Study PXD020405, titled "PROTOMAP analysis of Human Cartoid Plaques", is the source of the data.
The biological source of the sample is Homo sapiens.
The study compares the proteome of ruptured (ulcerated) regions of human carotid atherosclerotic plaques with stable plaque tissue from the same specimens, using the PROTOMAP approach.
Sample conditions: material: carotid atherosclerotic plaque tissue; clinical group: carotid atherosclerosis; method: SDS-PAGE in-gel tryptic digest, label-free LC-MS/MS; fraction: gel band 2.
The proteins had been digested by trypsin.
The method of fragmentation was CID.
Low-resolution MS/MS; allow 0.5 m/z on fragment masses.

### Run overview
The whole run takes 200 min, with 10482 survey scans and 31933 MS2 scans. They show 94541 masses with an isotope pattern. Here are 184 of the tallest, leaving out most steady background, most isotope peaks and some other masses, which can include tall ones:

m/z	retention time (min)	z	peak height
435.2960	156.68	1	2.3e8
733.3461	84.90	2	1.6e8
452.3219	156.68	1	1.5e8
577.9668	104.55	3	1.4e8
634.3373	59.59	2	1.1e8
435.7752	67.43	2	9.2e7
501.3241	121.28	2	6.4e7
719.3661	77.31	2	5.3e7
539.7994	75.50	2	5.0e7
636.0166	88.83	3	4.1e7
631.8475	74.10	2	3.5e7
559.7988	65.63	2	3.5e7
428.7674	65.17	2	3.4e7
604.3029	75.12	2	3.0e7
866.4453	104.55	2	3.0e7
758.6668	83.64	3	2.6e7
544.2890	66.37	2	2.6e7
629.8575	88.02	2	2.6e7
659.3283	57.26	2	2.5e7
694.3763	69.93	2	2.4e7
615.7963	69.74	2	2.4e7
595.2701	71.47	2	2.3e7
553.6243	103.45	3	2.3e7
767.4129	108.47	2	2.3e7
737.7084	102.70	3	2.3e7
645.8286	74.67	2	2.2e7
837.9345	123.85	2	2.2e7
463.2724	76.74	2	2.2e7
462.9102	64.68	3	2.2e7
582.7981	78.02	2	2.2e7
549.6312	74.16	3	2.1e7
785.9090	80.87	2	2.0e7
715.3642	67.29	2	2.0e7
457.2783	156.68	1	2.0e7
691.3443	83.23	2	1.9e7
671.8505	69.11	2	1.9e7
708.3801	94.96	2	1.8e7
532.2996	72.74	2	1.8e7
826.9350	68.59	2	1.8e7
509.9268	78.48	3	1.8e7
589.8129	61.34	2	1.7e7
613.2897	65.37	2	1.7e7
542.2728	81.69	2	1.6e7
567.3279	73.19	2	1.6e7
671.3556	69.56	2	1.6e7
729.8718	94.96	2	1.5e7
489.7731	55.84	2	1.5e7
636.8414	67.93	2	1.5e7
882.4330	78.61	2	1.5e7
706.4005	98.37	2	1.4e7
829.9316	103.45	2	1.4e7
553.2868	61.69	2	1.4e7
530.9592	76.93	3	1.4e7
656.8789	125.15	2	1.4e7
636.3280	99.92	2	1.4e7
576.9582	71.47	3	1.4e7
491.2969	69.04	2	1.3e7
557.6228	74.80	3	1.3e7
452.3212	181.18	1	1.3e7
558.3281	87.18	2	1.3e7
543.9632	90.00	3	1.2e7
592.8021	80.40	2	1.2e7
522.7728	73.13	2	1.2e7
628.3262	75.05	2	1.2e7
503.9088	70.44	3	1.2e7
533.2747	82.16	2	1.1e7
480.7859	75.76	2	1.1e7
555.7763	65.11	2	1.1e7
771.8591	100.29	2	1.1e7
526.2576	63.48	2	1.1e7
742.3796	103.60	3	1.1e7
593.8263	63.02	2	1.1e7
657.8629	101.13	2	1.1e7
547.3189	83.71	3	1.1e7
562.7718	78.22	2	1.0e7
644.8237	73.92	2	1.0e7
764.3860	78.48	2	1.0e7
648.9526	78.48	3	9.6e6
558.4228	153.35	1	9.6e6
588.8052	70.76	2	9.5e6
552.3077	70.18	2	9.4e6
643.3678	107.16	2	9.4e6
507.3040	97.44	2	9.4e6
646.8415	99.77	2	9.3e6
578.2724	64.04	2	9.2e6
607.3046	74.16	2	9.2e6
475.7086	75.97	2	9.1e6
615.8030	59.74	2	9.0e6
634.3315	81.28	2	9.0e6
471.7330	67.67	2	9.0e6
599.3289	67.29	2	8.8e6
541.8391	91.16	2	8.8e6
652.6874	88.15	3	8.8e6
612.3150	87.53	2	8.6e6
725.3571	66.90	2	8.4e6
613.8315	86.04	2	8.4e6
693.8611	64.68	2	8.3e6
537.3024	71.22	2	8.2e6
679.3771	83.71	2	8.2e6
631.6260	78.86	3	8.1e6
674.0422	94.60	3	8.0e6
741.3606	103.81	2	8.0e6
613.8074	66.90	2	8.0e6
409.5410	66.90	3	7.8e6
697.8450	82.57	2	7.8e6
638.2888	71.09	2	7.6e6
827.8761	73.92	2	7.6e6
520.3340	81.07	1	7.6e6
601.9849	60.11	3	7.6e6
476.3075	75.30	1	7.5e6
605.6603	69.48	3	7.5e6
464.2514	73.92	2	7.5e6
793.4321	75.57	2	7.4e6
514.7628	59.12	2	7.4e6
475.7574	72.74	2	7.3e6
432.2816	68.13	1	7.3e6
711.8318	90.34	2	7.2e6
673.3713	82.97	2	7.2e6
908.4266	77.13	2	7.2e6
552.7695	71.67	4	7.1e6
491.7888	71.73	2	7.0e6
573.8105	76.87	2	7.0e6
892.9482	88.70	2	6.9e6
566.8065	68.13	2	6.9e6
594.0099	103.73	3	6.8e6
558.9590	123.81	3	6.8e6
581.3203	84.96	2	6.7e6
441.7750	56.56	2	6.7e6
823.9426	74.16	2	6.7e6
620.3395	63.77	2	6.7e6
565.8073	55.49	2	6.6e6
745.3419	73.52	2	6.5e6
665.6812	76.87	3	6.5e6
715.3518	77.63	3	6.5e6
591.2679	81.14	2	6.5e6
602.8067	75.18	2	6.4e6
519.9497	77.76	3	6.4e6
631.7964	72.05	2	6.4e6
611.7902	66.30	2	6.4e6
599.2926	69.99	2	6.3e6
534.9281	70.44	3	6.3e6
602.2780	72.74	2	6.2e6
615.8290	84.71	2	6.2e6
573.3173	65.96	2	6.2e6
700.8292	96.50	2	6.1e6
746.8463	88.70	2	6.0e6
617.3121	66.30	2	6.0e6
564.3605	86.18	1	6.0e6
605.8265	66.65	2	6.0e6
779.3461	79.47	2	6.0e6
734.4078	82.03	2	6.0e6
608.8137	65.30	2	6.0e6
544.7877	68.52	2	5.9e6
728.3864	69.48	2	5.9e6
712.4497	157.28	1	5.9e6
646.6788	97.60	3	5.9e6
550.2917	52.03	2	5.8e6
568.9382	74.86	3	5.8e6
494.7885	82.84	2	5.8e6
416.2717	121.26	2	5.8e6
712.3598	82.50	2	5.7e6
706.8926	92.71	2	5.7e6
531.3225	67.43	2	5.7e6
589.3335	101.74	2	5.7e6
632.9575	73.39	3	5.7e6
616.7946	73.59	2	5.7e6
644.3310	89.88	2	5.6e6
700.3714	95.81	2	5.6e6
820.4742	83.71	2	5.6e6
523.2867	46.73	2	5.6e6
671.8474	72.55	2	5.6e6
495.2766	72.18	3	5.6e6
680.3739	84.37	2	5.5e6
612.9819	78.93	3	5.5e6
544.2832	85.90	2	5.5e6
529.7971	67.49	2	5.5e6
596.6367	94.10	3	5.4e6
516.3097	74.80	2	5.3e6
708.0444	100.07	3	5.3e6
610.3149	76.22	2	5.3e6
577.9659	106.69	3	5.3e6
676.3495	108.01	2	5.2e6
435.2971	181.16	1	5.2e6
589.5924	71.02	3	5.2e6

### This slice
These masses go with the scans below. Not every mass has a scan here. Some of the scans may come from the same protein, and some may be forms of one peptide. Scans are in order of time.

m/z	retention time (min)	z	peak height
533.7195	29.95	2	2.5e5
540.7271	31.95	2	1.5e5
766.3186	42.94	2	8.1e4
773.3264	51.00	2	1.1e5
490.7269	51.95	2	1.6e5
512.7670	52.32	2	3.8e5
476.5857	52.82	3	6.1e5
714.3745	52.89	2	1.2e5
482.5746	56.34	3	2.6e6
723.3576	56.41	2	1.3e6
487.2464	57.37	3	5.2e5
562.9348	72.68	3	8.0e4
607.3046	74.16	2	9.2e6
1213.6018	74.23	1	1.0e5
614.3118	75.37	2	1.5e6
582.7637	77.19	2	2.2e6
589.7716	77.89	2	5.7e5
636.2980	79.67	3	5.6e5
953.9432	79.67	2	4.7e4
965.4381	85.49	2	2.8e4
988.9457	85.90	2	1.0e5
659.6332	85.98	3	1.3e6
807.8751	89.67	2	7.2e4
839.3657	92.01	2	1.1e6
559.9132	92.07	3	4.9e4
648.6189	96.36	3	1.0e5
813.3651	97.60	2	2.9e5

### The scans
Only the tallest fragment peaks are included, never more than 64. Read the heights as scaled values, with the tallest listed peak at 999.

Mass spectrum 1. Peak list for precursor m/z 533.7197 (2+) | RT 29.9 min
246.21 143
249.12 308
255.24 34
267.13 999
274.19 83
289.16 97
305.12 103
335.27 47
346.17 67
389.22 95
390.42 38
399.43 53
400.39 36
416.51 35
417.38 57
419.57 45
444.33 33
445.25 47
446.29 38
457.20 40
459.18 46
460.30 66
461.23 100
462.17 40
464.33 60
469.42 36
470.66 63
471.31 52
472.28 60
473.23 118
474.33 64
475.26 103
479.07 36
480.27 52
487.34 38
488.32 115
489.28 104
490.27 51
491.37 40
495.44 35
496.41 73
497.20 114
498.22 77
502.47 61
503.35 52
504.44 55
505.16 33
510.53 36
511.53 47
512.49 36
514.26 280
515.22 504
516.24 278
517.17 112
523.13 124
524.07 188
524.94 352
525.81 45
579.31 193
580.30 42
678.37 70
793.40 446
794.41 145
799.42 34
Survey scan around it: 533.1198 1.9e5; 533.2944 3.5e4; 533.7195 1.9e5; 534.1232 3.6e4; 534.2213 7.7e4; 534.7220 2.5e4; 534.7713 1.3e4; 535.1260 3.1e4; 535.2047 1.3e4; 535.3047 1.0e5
ID: C[+57.0215]IDVDEC[+57.0215]R [0.50]; alternatively C[+57.0215]LDVDEC[+57.0215]R [0.50]
Leucine and isoleucine cannot be told apart here.
From: Latent-transforming growth factor beta-binding protein 4 (LTBP4, Q8N2S1)
Ion assignments under the best match: 246.21 a2, 274.19 b2, 335.27 y2, 389.22 b3, 460.30 a4, 464.33 y3, 488.32 b4, 524.94 p-H2O^2+, 579.31 y4, 580.30 y4 13C, 678.37 y5, 793.40 y6, 794.41 y6 13C

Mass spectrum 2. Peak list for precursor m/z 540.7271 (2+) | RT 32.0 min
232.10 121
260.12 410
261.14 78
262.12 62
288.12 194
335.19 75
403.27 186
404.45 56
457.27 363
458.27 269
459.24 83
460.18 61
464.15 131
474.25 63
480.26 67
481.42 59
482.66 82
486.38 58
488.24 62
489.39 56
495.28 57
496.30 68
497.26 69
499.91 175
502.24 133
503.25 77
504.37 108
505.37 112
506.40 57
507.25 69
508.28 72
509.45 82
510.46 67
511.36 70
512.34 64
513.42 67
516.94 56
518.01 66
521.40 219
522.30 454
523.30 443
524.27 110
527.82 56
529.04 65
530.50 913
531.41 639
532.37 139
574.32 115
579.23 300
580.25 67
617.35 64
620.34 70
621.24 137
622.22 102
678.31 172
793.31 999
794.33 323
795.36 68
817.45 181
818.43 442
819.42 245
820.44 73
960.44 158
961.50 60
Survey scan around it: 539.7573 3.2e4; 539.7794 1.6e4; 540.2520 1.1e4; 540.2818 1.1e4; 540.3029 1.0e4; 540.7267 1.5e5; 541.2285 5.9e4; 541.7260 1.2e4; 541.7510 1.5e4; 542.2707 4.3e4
ID: C[+71.0371]IDVDEC[+57.0215]R [0.35]; alternatively C[+71.0371]LDVDEC[+57.0215]R [0.35]; alternatively another sequence or form [0.30]
Leucine and isoleucine cannot be told apart here.
From: Latent-transforming growth factor beta-binding protein 4 (LTBP4, Q8N2S1), if the peptide is right
Ion assignments under the best match: 260.12 a2, 288.12 b2, 335.19 y2, 403.27 b3, 404.45 b3 13C, 464.15 y3, 474.25 a4, 502.24 b4, 579.23 y4, 580.25 y4 13C, 617.35 b5, 678.31 y5, 793.31 y6, 794.33 y6 13C

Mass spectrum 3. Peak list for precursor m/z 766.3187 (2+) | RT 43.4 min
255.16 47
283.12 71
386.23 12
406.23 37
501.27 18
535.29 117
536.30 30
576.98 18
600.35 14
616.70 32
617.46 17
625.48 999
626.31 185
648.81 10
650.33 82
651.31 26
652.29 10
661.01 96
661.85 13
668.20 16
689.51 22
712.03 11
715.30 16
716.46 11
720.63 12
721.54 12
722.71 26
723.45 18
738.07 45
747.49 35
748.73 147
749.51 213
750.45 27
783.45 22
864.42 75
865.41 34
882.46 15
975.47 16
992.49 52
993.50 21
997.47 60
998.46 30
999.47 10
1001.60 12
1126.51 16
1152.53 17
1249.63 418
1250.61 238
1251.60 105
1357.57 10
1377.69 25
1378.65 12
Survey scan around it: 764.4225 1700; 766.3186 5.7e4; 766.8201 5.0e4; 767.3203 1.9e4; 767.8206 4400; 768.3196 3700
ID: GPGAPC[+57.0215]QDVDEC[+57.0215]AR [0.99]
From: Latent-transforming growth factor beta-binding protein 4 (LTBP4, Q8N2S1)
Ion assignments: 255.16 a4, 283.12 b4, 406.23 y3, 535.29 y4, 536.30 y4 13C, 625.48 y10^2+, 650.33 y5, 661.01 y11^2+, 689.51 y12^2+, 738.07 y13^2+, 749.51 y6, 750.45 y6 13C, 783.45 b8, 882.46 b9, 992.49 y8, 993.50 y8 13C, 997.47 b10, 998.46 b10 13C, 1126.51 b11, 1249.63 y10, 1250.61 y10 13C, 1357.57 b13, 1377.69 y12, 1378.65 y12 13C

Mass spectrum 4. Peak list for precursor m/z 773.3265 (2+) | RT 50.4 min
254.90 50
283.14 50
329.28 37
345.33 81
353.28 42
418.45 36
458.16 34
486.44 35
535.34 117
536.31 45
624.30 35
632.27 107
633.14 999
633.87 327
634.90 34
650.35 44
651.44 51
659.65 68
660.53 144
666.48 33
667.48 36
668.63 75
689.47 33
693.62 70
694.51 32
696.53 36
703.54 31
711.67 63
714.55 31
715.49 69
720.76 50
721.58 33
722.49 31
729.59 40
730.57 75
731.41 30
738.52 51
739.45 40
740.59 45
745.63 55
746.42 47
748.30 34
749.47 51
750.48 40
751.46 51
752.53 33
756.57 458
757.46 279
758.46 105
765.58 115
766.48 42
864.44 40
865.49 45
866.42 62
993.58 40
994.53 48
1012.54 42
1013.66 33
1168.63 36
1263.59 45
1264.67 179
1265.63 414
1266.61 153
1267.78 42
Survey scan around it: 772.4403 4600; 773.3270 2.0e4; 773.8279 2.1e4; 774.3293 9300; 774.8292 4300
ID: unidentified

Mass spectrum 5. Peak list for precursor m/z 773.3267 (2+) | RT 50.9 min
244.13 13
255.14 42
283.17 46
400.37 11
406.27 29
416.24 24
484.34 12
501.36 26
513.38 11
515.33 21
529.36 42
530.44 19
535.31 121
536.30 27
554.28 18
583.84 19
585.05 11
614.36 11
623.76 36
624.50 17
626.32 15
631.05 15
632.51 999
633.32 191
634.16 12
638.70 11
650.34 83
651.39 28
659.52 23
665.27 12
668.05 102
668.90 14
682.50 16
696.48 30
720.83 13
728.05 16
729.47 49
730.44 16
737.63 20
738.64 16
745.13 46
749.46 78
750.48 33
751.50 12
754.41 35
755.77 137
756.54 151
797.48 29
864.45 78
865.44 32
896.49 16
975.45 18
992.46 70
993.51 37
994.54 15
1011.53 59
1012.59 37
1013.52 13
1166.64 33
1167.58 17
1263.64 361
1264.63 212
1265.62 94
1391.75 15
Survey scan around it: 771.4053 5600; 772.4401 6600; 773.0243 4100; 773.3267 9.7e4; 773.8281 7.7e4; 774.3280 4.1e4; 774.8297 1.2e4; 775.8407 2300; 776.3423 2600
Relative to scan 3, the neutral mass is about 14.02 Da heavier. Recurring here: scan 3's b4, y3, y4, y5, y6 and y8. Moved by the same mass, divided by the ion's charge: scan 3's b8 to 797.48, b9 to 896.49, b10 to 1011.53, y10 to 1263.64, y10^2+ to 632.51.
ID: GPGAPC[+71.0371]QDVDEC[+57.0215]AR [0.90]
From: Latent-transforming growth factor beta-binding protein 4 (LTBP4, Q8N2S1)
Ion assignments: 255.14 a4, 283.17 b4, 406.27 y3, 535.31 y4, 632.51 y10^2+, 650.34 y5, 651.39 y5 13C, 668.05 y11^2+, 696.48 y12^2+, 745.13 y13^2+, 749.46 y6, 750.48 y6 13C, 797.48 b8, 864.45 y7, 865.44 y7 13C, 896.49 b9, 992.46 y8, 1011.53 b10, 1012.59 b10 13C, 1166.64 y9, 1167.58 y9 13C, 1263.64 y10, 1264.63 y10 13C

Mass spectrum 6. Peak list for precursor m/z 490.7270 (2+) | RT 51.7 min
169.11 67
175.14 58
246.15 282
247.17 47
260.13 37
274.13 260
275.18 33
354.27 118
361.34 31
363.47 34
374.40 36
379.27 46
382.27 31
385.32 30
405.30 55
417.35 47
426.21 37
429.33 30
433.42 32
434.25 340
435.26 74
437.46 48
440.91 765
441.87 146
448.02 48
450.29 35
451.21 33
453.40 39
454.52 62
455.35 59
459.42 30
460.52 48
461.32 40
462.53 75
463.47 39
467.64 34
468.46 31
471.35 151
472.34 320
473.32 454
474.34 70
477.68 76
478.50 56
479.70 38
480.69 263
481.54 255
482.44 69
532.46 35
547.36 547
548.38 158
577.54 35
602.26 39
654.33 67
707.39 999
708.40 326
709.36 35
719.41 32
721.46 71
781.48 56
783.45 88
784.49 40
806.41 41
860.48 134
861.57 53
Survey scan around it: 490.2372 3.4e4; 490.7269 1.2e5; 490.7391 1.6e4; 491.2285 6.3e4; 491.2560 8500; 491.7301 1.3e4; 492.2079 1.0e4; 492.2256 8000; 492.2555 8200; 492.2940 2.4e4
ID: C[+71.0371]VC[+57.0215]PAGFR [0.75]; alternatively another sequence or form [0.25]
From: Latent-transforming growth factor beta-binding protein 4 (LTBP4, Q8N2S1), if the peptide is right
Ion assignments: 175.14 y1, 246.15 a2, 274.13 b2, 354.27 y6^2+, 361.34 y3-H2O, 379.27 y3, 434.25 b3, 435.26 b3 13C, 450.29 y4, 547.36 y5, 548.38 y5 13C, 602.26 b5, 707.39 y6, 708.40 y6 13C

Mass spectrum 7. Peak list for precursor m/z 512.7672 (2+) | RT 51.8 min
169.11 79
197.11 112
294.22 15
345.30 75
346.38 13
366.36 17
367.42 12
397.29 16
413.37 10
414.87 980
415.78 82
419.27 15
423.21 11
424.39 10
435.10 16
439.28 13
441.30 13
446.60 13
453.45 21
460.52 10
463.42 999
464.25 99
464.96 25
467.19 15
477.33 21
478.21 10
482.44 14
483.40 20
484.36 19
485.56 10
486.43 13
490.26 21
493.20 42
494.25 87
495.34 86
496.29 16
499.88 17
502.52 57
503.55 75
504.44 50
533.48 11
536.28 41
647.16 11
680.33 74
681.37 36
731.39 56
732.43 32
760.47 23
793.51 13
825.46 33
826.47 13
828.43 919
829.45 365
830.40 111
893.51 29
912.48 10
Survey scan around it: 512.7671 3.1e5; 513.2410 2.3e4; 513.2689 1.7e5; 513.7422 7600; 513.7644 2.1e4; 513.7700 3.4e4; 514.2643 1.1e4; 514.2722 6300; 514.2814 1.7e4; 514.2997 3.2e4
ID: VPPPC[+71.0371]DLGR [0.70]; alternatively another sequence or form [0.30]
From: Latent-transforming growth factor beta-binding protein 4 (LTBP4, Q8N2S1), if the peptide is right
Ion assignments: 169.11 a2, 197.11 b2, 345.30 y3, 414.87 y7^2+, 463.42 y8^2+, 680.33 b6, 681.37 b6 13C, 731.39 y6, 732.43 y6 13C, 828.43 y7, 829.45 y7 13C

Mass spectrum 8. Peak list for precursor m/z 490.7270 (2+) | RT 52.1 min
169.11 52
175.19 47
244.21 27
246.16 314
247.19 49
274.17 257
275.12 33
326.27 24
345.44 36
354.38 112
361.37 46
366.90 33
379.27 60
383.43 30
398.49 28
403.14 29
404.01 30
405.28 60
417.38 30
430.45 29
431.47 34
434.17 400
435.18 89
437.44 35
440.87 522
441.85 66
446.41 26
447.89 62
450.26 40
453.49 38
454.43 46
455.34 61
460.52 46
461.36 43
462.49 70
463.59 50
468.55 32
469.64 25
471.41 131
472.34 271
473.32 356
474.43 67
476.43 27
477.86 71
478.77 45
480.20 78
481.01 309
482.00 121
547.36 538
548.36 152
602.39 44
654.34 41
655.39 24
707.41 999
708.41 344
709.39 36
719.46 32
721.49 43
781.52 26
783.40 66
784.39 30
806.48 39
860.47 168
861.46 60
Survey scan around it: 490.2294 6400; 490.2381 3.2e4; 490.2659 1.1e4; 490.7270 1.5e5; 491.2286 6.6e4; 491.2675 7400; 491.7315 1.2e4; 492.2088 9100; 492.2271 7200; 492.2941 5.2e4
ID: C[+71.0371]VC[+57.0215]PAGFR [0.90]
From: Latent-transforming growth factor beta-binding protein 4 (LTBP4, Q8N2S1)
Ion assignments: 175.19 y1, 246.16 a2, 274.17 b2, 354.38 y6^2+, 379.27 y3, 434.17 b3, 435.18 b3 13C, 450.26 y4, 547.36 y5, 548.36 y5 13C, 602.39 b5, 707.41 y6, 708.41 y6 13C

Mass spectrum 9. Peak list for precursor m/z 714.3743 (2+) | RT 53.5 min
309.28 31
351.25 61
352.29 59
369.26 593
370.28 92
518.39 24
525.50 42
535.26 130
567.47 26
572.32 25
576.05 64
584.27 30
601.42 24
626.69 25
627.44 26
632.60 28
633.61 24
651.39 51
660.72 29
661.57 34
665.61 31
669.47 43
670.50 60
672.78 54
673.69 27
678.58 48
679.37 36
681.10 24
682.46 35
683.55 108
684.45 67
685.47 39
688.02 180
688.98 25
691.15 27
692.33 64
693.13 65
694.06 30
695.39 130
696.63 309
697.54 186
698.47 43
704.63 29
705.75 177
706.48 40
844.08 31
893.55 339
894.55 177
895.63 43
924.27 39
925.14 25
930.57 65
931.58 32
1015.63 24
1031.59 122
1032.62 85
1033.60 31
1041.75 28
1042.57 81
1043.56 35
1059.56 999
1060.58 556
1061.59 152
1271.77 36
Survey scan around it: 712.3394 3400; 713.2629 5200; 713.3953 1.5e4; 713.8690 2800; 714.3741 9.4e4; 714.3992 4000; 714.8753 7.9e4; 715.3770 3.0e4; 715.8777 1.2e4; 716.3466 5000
ID: YNTRPLGQEPPR [0.99]
From: Latent-transforming growth factor beta-binding protein 4 (LTBP4, Q8N2S1)
Ion assignments: 369.26 y3, 370.28 y3 13C, 518.39 b4-NH3, 535.26 b4, 683.55 y6, 705.75 p-H2O^2+, 893.55 y8, 894.55 y8 13C, 930.57 b8, 931.58 b8 13C, 1031.59 y9-H2O or a9, 1042.57 b9-NH3, 1043.56 b9-NH3 13C, 1059.56 b9, 1060.58 b9 13C

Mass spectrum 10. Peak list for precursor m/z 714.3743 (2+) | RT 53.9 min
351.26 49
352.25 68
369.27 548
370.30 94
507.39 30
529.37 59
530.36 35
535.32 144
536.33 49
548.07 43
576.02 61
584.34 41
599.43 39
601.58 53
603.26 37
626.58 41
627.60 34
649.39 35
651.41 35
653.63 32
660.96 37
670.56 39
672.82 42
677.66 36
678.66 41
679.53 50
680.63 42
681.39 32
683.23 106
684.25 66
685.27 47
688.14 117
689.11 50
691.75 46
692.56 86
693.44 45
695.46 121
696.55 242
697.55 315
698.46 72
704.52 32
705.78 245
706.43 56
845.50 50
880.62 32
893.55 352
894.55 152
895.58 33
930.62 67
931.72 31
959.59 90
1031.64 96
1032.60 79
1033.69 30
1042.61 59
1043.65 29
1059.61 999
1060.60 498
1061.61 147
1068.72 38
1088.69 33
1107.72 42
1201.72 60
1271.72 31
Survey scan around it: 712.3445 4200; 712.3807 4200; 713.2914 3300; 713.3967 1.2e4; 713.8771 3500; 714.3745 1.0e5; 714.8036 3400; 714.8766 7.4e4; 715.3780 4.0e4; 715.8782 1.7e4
Same precursor as scan 9 and at about the same time. The peaks in common include scan 9's b4, b8, b9, y3, y6 and y8.
ID: YNTRPLGQEPPR [0.99]
From: Latent-transforming growth factor beta-binding protein 4 (LTBP4, Q8N2S1)
Ion assignments: 352.25 y3-NH3, 369.27 y3, 370.30 y3 13C, 507.39 a4, 535.32 b4, 536.33 b4 13C, 576.02 y10^2+, 683.23 y6, 893.55 y8, 894.55 y8 13C, 930.62 b8, 931.72 b8 13C, 1031.64 y9-H2O, 1042.61 b9-NH3, 1043.65 b9-NH3 13C, 1059.61 b9, 1060.60 b9 13C

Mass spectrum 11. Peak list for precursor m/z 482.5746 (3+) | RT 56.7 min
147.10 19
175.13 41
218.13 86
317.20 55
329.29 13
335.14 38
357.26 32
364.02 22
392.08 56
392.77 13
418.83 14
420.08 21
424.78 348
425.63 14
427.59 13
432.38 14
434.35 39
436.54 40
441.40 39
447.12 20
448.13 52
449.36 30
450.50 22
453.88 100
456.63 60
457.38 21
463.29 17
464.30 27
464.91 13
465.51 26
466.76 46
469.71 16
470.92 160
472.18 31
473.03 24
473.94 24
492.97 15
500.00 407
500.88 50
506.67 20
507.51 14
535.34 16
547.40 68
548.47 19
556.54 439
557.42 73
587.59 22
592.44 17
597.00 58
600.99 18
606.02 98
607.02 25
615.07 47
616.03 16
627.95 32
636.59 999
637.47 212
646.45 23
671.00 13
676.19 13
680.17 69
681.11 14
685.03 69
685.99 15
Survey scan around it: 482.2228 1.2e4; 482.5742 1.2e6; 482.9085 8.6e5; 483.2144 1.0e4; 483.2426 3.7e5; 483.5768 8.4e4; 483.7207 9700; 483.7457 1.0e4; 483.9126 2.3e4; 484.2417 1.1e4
ID: SSC[+57.0215]ISQHVISEAK [0.99]
From: Latent-transforming growth factor beta-binding protein 4 (LTBP4, Q8N2S1)
Ion assignments: 175.13 b2, 218.13 y2, 335.14 b3, 424.78 y11^3+, 434.35 y4, 453.88 y12^3+, 500.00 y9^2+, 547.40 y5, 548.47 y5 13C, 556.54 y10^2+, 606.02 b11-H2O^2+, 636.59 y11^2+, 646.45 y6

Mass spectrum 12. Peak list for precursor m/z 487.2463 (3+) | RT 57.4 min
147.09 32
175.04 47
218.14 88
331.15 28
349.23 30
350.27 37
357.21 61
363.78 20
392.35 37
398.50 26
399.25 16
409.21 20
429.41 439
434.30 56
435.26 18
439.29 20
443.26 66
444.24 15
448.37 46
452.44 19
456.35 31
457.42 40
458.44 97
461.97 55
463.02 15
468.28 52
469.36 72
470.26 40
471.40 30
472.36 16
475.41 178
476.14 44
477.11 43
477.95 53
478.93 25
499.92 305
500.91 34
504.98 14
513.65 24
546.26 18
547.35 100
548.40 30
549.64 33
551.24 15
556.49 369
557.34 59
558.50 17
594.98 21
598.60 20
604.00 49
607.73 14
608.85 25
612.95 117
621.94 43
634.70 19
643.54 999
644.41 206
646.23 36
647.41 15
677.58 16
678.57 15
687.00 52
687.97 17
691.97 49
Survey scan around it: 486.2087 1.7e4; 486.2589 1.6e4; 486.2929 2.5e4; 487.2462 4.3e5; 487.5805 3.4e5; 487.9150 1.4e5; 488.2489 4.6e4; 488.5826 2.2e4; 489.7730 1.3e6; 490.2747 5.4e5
Compared with scan 11, the neutral mass is about 14.02 Da heavier. Shared peaks include scan 11's b2, y2, y4, y5, y6, y9^2+ and y10^2+. Shifted by that mass, divided by the ion's charge: that scan's b3 to 349.23, y11^2+ to 643.54, y11^3+ to 429.41, y12^3+ to 458.44.
ID: SSC[+71.0371]ISQHVISEAK [0.90]
From: Latent-transforming growth factor beta-binding protein 4 (LTBP4, Q8N2S1)
Ion assignments: 175.04 b2, 218.14 y2, 349.23 b3, 392.35 y7^2+, 429.41 y11^3+, 434.30 y4, 435.26 y4 13C, 456.35 y8^2+, 458.44 y12^3+, 499.92 y9^2+, 547.35 y5, 548.40 y5 13C, 556.49 y10^2+, 612.95 b11-H2O^2+, 643.54 y11^2+, 646.23 y6, 647.41 y6 13C, 687.00 y12^2+

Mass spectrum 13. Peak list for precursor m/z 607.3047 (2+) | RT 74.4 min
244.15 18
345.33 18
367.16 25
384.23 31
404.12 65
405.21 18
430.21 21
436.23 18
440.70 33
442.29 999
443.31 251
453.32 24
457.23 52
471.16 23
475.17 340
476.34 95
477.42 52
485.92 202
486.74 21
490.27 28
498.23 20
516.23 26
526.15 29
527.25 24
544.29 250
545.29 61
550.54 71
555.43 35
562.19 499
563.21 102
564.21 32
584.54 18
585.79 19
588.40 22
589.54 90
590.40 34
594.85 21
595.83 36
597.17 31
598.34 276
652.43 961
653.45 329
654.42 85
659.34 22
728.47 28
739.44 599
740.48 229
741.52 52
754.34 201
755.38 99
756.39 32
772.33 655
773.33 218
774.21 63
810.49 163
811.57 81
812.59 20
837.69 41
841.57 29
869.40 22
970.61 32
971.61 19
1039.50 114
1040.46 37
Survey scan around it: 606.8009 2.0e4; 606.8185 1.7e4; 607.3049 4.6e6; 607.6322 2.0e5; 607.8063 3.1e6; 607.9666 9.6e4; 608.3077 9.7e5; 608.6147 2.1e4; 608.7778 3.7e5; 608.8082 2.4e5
ID: GGEC[+57.0215]ASPLPGLR [0.99]
From: Latent-transforming growth factor beta-binding protein 4 (LTBP4, Q8N2S1)
Ion assignments: 244.15 b3, 345.33 y3, 404.12 b4, 405.21 b4 13C, 442.29 y4, 443.31 y4 13C, 457.23 b5-H2O, 475.17 b5, 476.34 b5 13C, 485.92 y9^2+, 544.29 b6-H2O, 545.29 b6-H2O 13C, 555.43 y5, 562.19 b6, 563.21 b6 13C, 598.34 p-H2O^2+, 652.43 y6, 653.45 y6 13C, 659.34 b7, 739.44 y7, 740.48 y7 13C, 754.34 b8-H2O, 755.38 b8-H2O 13C, 772.33 b8, 773.33 b8 13C, 810.49 y8, 811.57 y8 13C, 869.40 b9, 970.61 y9, 971.61 y9 13C, 1039.50 b11, 1040.46 b11 13C

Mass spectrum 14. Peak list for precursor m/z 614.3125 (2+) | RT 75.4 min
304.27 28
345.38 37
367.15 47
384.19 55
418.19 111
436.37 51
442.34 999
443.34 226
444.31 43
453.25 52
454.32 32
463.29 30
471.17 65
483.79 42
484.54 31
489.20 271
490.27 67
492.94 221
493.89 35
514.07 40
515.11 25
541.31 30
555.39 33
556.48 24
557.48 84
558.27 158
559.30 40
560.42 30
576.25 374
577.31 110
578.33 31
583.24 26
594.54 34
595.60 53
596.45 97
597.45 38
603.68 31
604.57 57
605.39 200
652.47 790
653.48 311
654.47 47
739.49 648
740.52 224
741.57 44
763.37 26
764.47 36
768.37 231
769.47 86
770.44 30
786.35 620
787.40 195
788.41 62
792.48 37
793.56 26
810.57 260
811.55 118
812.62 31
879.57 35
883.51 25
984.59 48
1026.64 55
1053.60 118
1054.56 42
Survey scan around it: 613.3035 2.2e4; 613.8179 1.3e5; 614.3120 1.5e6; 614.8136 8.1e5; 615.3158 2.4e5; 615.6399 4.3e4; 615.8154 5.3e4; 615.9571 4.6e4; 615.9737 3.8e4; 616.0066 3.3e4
Compared with scan 13, the neutral mass is about 14.02 Da heavier. Shared peaks include that scan's y3, y4, y5, y6, y7 and y8. Moved by the same mass: scan 13's b4 to 418.19, b5 to 489.20, b6 to 576.25, b8 to 786.35, b9 to 883.51.
ID: GGEC[+71.0371]ASPLPGLR [0.90]
From: Latent-transforming growth factor beta-binding protein 4 (LTBP4, Q8N2S1)
Ion assignments: 345.38 y3, 418.19 b4, 442.34 y4, 443.34 y4 13C, 471.17 b5-H2O, 489.20 b5, 490.27 b5 13C, 492.94 y9^2+, 555.39 y5, 557.48 y10^2+, 558.27 b6-H2O, 559.30 b6-H2O 13C, 576.25 b6, 577.31 b6 13C, 605.39 p-H2O^2+, 652.47 y6, 653.48 y6 13C, 739.49 y7, 740.52 y7 13C, 768.37 b8-H2O, 769.47 b8-H2O 13C, 786.35 b8, 787.40 b8 13C, 792.48 y8-H2O, 810.57 y8, 811.55 y8 13C, 883.51 b9, 984.59 y9, 1053.60 b11, 1054.56 b11 13C

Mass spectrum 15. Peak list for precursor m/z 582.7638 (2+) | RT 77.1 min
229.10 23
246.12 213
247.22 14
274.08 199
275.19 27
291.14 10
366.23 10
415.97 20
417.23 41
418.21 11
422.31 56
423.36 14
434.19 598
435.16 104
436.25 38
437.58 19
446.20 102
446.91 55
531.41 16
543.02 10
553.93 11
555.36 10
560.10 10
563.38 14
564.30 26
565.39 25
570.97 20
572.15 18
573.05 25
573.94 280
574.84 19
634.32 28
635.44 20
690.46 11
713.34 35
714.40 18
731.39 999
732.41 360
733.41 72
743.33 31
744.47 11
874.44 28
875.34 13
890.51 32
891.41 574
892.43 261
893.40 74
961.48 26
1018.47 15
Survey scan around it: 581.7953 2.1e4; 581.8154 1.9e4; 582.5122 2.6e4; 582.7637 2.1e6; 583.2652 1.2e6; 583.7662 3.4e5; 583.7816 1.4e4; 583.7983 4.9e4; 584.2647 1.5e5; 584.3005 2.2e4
ID: C[+57.0215]LC[+57.0215]PPDFAGK [0.99]
From: Latent-transforming growth factor beta-binding protein 4 (LTBP4, Q8N2S1)
Ion assignments: 246.12 a2, 274.08 b2, 275.19 y3, 422.31 y4, 423.36 y4 13C, 434.19 b3, 435.16 b3 13C, 446.20 y8^2+, 573.94 p-H2O^2+, 634.32 y6, 713.34 y7-H2O, 731.39 y7, 732.41 y7 13C, 743.33 b6, 744.47 b6 13C, 874.44 y8-NH3, 875.34 y8-NH3 13C, 890.51 b7, 891.41 y8, 892.43 y8 13C, 961.48 b8, 1018.47 b9

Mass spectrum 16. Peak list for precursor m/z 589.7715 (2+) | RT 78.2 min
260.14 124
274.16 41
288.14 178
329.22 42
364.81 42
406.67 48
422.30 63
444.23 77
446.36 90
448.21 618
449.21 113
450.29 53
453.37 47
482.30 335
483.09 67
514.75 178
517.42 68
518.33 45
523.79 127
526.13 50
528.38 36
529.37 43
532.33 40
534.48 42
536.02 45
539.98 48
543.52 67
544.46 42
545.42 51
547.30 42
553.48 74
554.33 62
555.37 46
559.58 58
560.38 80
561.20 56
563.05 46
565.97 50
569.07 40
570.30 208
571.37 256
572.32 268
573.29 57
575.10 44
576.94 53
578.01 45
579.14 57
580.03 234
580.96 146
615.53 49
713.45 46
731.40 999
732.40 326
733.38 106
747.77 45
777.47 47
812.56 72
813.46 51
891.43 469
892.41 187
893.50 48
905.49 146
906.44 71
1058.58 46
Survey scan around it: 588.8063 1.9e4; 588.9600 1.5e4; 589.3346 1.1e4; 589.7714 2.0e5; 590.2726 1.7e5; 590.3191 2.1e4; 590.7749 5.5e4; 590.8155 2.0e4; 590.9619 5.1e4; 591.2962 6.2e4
ID: C[+71.0371]LC[+57.0215]PPDFAGK [0.40]; alternatively another sequence or form [0.60]
From: Latent-transforming growth factor beta-binding protein 4 (LTBP4, Q8N2S1), if the peptide is right
Ion assignments: 260.14 a2, 288.14 b2, 422.30 y4, 446.36 y8^2+, 448.21 b3, 449.21 b3 13C, 545.42 b4, 713.45 y7-H2O, 731.40 y7, 732.40 y7 13C, 891.43 y8, 892.41 y8 13C

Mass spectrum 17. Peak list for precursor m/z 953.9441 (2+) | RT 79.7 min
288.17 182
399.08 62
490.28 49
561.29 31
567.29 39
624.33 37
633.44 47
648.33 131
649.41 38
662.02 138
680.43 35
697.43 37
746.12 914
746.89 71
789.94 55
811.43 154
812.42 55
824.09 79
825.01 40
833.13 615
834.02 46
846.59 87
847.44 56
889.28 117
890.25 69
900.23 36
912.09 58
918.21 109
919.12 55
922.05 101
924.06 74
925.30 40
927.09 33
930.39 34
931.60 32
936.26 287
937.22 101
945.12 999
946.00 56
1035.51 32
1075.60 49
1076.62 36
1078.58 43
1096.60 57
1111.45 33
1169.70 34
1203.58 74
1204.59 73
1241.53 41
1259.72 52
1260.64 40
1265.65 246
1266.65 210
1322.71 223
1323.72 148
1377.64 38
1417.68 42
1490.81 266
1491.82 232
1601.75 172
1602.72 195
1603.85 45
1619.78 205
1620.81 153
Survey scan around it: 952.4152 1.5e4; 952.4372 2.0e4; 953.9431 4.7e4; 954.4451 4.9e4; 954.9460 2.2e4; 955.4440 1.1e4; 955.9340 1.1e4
ID: EIC[+71.0371]PAGPGYHYSASDLR [0.90]
From: Latent-transforming growth factor beta-binding protein 4 (LTBP4, Q8N2S1)
Ion assignments: 288.17 y2, 399.08 b3-H2O, 490.28 y4, 561.29 y5, 567.29 b5-H2O, 624.33 b6-H2O, 633.44 y11^2+, 648.33 y6, 649.41 y6 13C, 662.02 y12^2+, 697.43 y13^2+, 746.12 y14^2+, 811.43 y7, 812.42 y7 13C, 833.13 y15^2+, 889.28 y16^2+, 930.39 y8-H2O, 945.12 p-H2O^2+, 1078.58 b10-H2O, 1096.60 b10, 1111.45 y9, 1241.53 b11-H2O, 1259.72 b11, 1260.64 b11 13C, 1265.65 y11, 1266.65 y11 13C, 1322.71 y12, 1323.72 y12 13C, 1417.68 b13, 1490.81 y14, 1491.82 y14 13C, 1601.75 b15-H2O, 1619.78 b15, 1620.81 b15 13C

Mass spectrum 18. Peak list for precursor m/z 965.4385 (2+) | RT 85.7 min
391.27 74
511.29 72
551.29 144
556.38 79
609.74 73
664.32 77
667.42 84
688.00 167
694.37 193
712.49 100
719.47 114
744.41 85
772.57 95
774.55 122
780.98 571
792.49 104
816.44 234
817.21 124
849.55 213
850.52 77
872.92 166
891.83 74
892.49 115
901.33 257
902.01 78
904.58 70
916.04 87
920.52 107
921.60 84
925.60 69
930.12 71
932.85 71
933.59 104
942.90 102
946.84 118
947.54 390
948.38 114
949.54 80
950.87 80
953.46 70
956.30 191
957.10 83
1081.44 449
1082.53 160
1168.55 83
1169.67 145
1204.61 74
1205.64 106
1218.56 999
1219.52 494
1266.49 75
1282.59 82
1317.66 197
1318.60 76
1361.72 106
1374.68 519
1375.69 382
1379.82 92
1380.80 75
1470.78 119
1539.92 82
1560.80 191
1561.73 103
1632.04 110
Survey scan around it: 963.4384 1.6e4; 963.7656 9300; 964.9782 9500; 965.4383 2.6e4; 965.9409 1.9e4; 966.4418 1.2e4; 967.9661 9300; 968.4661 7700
ID: none found

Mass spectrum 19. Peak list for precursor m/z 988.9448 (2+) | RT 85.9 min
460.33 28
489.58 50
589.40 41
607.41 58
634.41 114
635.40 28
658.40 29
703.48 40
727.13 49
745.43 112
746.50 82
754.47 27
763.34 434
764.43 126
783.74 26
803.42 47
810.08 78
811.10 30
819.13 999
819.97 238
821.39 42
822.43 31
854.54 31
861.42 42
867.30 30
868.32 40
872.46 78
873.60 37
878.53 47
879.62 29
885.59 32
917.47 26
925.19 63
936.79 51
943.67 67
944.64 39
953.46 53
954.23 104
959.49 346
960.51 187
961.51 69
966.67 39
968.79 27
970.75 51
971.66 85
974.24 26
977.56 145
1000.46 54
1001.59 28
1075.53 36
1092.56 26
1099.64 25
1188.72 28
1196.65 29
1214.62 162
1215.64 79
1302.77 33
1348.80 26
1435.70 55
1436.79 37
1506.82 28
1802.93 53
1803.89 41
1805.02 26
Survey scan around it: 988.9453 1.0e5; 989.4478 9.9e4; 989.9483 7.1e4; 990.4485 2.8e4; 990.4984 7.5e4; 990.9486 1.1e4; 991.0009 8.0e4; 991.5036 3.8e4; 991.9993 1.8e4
ID: AGPDLASC[+57.0215]LDVDEC[+71.0371]RER [0.85]; alternatively another sequence or form [0.15]
From: Latent-transforming growth factor beta-binding protein 4 (LTBP4, Q8N2S1)
Ion assignments: 460.33 y3, 634.41 y4, 635.40 y4 13C, 745.43 y5-H2O, 754.47 b8-H2O, 763.34 y5, 764.43 y5 13C, 819.13 y13^2+, 861.42 y6-NH3, 878.53 y6, 879.62 y6 13C, 885.59 b9, 925.19 y15^2+, 953.46 y16^2+, 959.49 y7-H2O, 977.56 y7, 1000.46 b10, 1001.59 b10 13C, 1075.53 y8-NH3, 1092.56 y8, 1099.64 b11, 1196.65 b12-H2O, 1214.62 b12, 1215.64 b12 13C, 1435.70 y11-NH3, 1436.79 y11-NH3 13C, 1802.93 b16, 1803.89 b16 13C

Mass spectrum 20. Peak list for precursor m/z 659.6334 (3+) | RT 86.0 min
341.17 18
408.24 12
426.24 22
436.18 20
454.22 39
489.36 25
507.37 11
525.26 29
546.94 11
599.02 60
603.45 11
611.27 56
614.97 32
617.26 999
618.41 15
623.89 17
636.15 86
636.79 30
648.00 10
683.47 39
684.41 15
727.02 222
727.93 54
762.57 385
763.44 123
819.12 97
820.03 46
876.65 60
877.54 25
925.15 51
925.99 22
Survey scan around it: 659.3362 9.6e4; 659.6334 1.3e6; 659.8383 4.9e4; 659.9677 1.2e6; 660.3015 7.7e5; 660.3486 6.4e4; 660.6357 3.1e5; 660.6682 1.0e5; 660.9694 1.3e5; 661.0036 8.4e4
ID: AGPDLASC[+57.0215]LDVDEC[+57.0215]RE[+14.0157]R [0.25]; alternatively AGPDLASC[+57.0215]LDVDE[+14.0157]C[+57.0215]RER [0.25]; alternatively AGPDLASC[+57.0215]LDVDEC[+57.0215]R[+14.0157]ER [0.20]; alternatively AGPDLASC[+57.0215]LDVD[+14.0157]EC[+57.0215]RER [0.15]; alternatively another sequence or form [0.15]
These differ only in where the modification sits.
From: Latent-transforming growth factor beta-binding protein 4 (LTBP4, Q8N2S1)
Ion assignments under the best match: 341.17 b4, 426.24 a5, 436.18 b5-H2O, 454.22 b5, 489.36 y7^2+, 525.26 b6, 599.02 b12-H2O^2+, 617.26 y15^3+, 636.15 y16^3+, 683.47 y10^2+, 727.02 y11^2+, 762.57 y12^2+, 819.12 y13^2+, 876.65 y14^2+, 925.15 y15^2+

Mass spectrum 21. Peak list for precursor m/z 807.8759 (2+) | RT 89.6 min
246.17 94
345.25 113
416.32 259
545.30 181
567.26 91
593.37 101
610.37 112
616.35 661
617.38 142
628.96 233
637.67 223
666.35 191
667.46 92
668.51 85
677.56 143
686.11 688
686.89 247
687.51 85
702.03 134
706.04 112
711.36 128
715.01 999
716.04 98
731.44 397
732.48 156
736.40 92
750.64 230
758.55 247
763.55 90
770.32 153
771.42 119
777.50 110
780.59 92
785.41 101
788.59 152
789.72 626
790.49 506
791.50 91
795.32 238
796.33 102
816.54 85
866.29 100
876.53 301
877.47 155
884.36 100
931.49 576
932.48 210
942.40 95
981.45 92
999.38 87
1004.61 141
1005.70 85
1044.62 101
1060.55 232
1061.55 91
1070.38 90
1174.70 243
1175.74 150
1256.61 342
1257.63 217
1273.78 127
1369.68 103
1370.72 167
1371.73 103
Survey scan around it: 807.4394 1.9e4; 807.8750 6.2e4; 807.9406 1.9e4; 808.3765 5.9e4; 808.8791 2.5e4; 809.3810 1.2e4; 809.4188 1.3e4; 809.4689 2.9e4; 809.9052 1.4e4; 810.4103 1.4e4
ID: unassigned

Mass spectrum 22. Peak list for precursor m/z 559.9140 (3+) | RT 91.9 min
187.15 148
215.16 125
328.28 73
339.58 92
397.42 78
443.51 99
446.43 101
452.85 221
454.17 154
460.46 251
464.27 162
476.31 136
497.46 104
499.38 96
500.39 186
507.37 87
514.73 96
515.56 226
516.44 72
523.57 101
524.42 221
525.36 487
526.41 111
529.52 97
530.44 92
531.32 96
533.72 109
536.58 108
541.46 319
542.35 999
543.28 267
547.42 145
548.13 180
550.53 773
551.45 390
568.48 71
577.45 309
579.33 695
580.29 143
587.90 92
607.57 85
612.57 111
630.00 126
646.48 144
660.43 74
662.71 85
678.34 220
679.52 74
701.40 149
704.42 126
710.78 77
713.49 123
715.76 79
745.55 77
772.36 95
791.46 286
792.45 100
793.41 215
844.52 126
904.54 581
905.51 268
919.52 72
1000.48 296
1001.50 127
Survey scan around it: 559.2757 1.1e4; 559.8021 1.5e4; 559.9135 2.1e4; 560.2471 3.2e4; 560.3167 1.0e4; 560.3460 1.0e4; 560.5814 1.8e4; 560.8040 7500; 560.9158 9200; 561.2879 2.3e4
Compared with scan 19, this peptide measures about 299.15 Da lighter. Recurring here: that scan's b10. Moved by the same mass: that scan's y5 to 464.27 (y3 here), y6 to 579.33 (y4 here), y7 to 678.34 (y5 here), y8 to 793.41 (y6 here).
ID: AGPDLASC[+57.0215]LDVDEC[+57.0215]R [0.99]
From: Latent-transforming growth factor beta-binding protein 4 (LTBP4, Q8N2S1)
Ion assignments: 397.42 y6^2+, 443.51 b9^2+, 454.17 b5 or y7^2+, 464.27 y3, 507.37 b6-H2O, 525.36 b6, 526.41 b6 13C, 533.72 y8^2+, 541.46 b11-H2O^2+, 550.53 b11^2+, 568.48 y9-H2O^2+, 577.45 y9^2+, 579.33 y4, 580.29 y4 13C, 678.34 y5, 679.52 y5 13C, 772.36 b8, 793.41 y6, 1000.48 b10, 1001.50 b10 13C

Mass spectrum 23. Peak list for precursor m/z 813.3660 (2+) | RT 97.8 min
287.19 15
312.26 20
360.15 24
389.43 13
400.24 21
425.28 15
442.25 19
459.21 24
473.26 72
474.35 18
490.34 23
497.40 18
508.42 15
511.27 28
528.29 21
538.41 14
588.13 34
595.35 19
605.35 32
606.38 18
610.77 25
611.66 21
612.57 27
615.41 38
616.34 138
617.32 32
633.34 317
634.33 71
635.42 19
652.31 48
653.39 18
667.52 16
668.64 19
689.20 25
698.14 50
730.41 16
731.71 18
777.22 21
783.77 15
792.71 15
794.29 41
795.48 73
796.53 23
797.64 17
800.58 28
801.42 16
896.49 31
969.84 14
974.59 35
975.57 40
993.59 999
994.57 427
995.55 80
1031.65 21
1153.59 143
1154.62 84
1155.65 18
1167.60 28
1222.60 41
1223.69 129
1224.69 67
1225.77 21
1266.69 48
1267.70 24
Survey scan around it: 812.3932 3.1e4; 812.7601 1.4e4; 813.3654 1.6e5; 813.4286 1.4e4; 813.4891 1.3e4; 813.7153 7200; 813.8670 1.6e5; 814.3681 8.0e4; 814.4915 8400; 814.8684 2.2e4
ID: GC[+71.0371]QLC[+57.0215]PPFGSEGFR [0.75]; alternatively another sequence or form [0.25]
From: Latent-transforming growth factor beta-binding protein 4 (LTBP4, Q8N2S1), if the peptide is right
Ion assignments: 360.15 b3, 400.24 y7^2+, 473.26 b4, 474.35 b4 13C, 490.34 y4-H2O, 595.35 y5, 605.35 a5, 615.41 b5-H2O, 616.34 b5-NH3, 617.32 b5-NH3 13C, 633.34 b5, 652.31 y6, 653.39 y6 13C, 698.14 y12^2+, 896.49 y8, 974.59 b8, 975.57 y9-H2O, 993.59 y9, 994.57 y9 13C, 1031.65 b9, 1153.59 y10, 1154.62 y10 13C, 1266.69 y11, 1267.70 y11 13C

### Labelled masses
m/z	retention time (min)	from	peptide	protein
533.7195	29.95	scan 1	C[+57.0215]IDVDEC[+57.0215]R (I or L uncertain)	LTBP4
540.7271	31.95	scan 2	C[+71.0371]IDVDEC[+57.0215]R (only a guess)	LTBP4, if the peptide is right
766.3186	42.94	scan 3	GPGAPC[+57.0215]QDVDEC[+57.0215]AR	LTBP4
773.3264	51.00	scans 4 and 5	GPGAPC[+71.0371]QDVDEC[+57.0215]AR	LTBP4
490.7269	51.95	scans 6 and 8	C[+71.0371]VC[+57.0215]PAGFR	LTBP4
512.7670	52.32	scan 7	VPPPC[+71.0371]DLGR (uncertain)	LTBP4, if the peptide is right
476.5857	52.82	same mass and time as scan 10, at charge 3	YNTRPLGQEPPR	LTBP4
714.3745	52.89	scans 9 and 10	YNTRPLGQEPPR	LTBP4
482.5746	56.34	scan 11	SSC[+57.0215]ISQHVISEAK	LTBP4
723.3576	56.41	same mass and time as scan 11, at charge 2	SSC[+57.0215]ISQHVISEAK	LTBP4
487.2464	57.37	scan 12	SSC[+71.0371]ISQHVISEAK	LTBP4
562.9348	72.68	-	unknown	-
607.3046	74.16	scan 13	GGEC[+57.0215]ASPLPGLR	LTBP4
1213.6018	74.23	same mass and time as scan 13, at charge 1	GGEC[+57.0215]ASPLPGLR	LTBP4
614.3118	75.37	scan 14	GGEC[+71.0371]ASPLPGLR	LTBP4
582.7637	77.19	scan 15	C[+57.0215]LC[+57.0215]PPDFAGK	LTBP4
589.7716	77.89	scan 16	C[+71.0371]LC[+57.0215]PPDFAGK (only a guess)	LTBP4, if the peptide is right
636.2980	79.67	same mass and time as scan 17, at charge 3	EIC[+71.0371]PAGPGYHYSASDLR	LTBP4
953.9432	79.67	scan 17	EIC[+71.0371]PAGPGYHYSASDLR	LTBP4
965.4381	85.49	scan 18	unknown	-
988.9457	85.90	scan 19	AGPDLASC[+57.0215]LDVDEC[+71.0371]RER	LTBP4
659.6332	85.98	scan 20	AGPDLASC[+57.0215]LDVDEC[+57.0215]RE[+14.0157]R (site uncertain)	LTBP4
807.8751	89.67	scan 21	unknown	-
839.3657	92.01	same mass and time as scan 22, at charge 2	AGPDLASC[+57.0215]LDVDEC[+57.0215]R	LTBP4
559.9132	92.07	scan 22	AGPDLASC[+57.0215]LDVDEC[+57.0215]R	LTBP4
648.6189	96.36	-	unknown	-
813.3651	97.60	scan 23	GC[+71.0371]QLC[+57.0215]PPFGSEGFR (uncertain)	LTBP4, if the peptide is right

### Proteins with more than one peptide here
- Scans 1, 3, 5, 8, 9, 10, 11, 12, 13, 14, 15, 17, 19, 20 and 22: 10 peptides of Latent-transforming growth factor beta-binding protein 4 (LTBP4, Q8N2S1). These scans cover residues 169-178, 295-306, 394-406, 457-485, 585-592, 696-703, 745-758 and 952-968 of its 1624 residues. Scans 2, 6, 7, 16 and 23 may belong here too.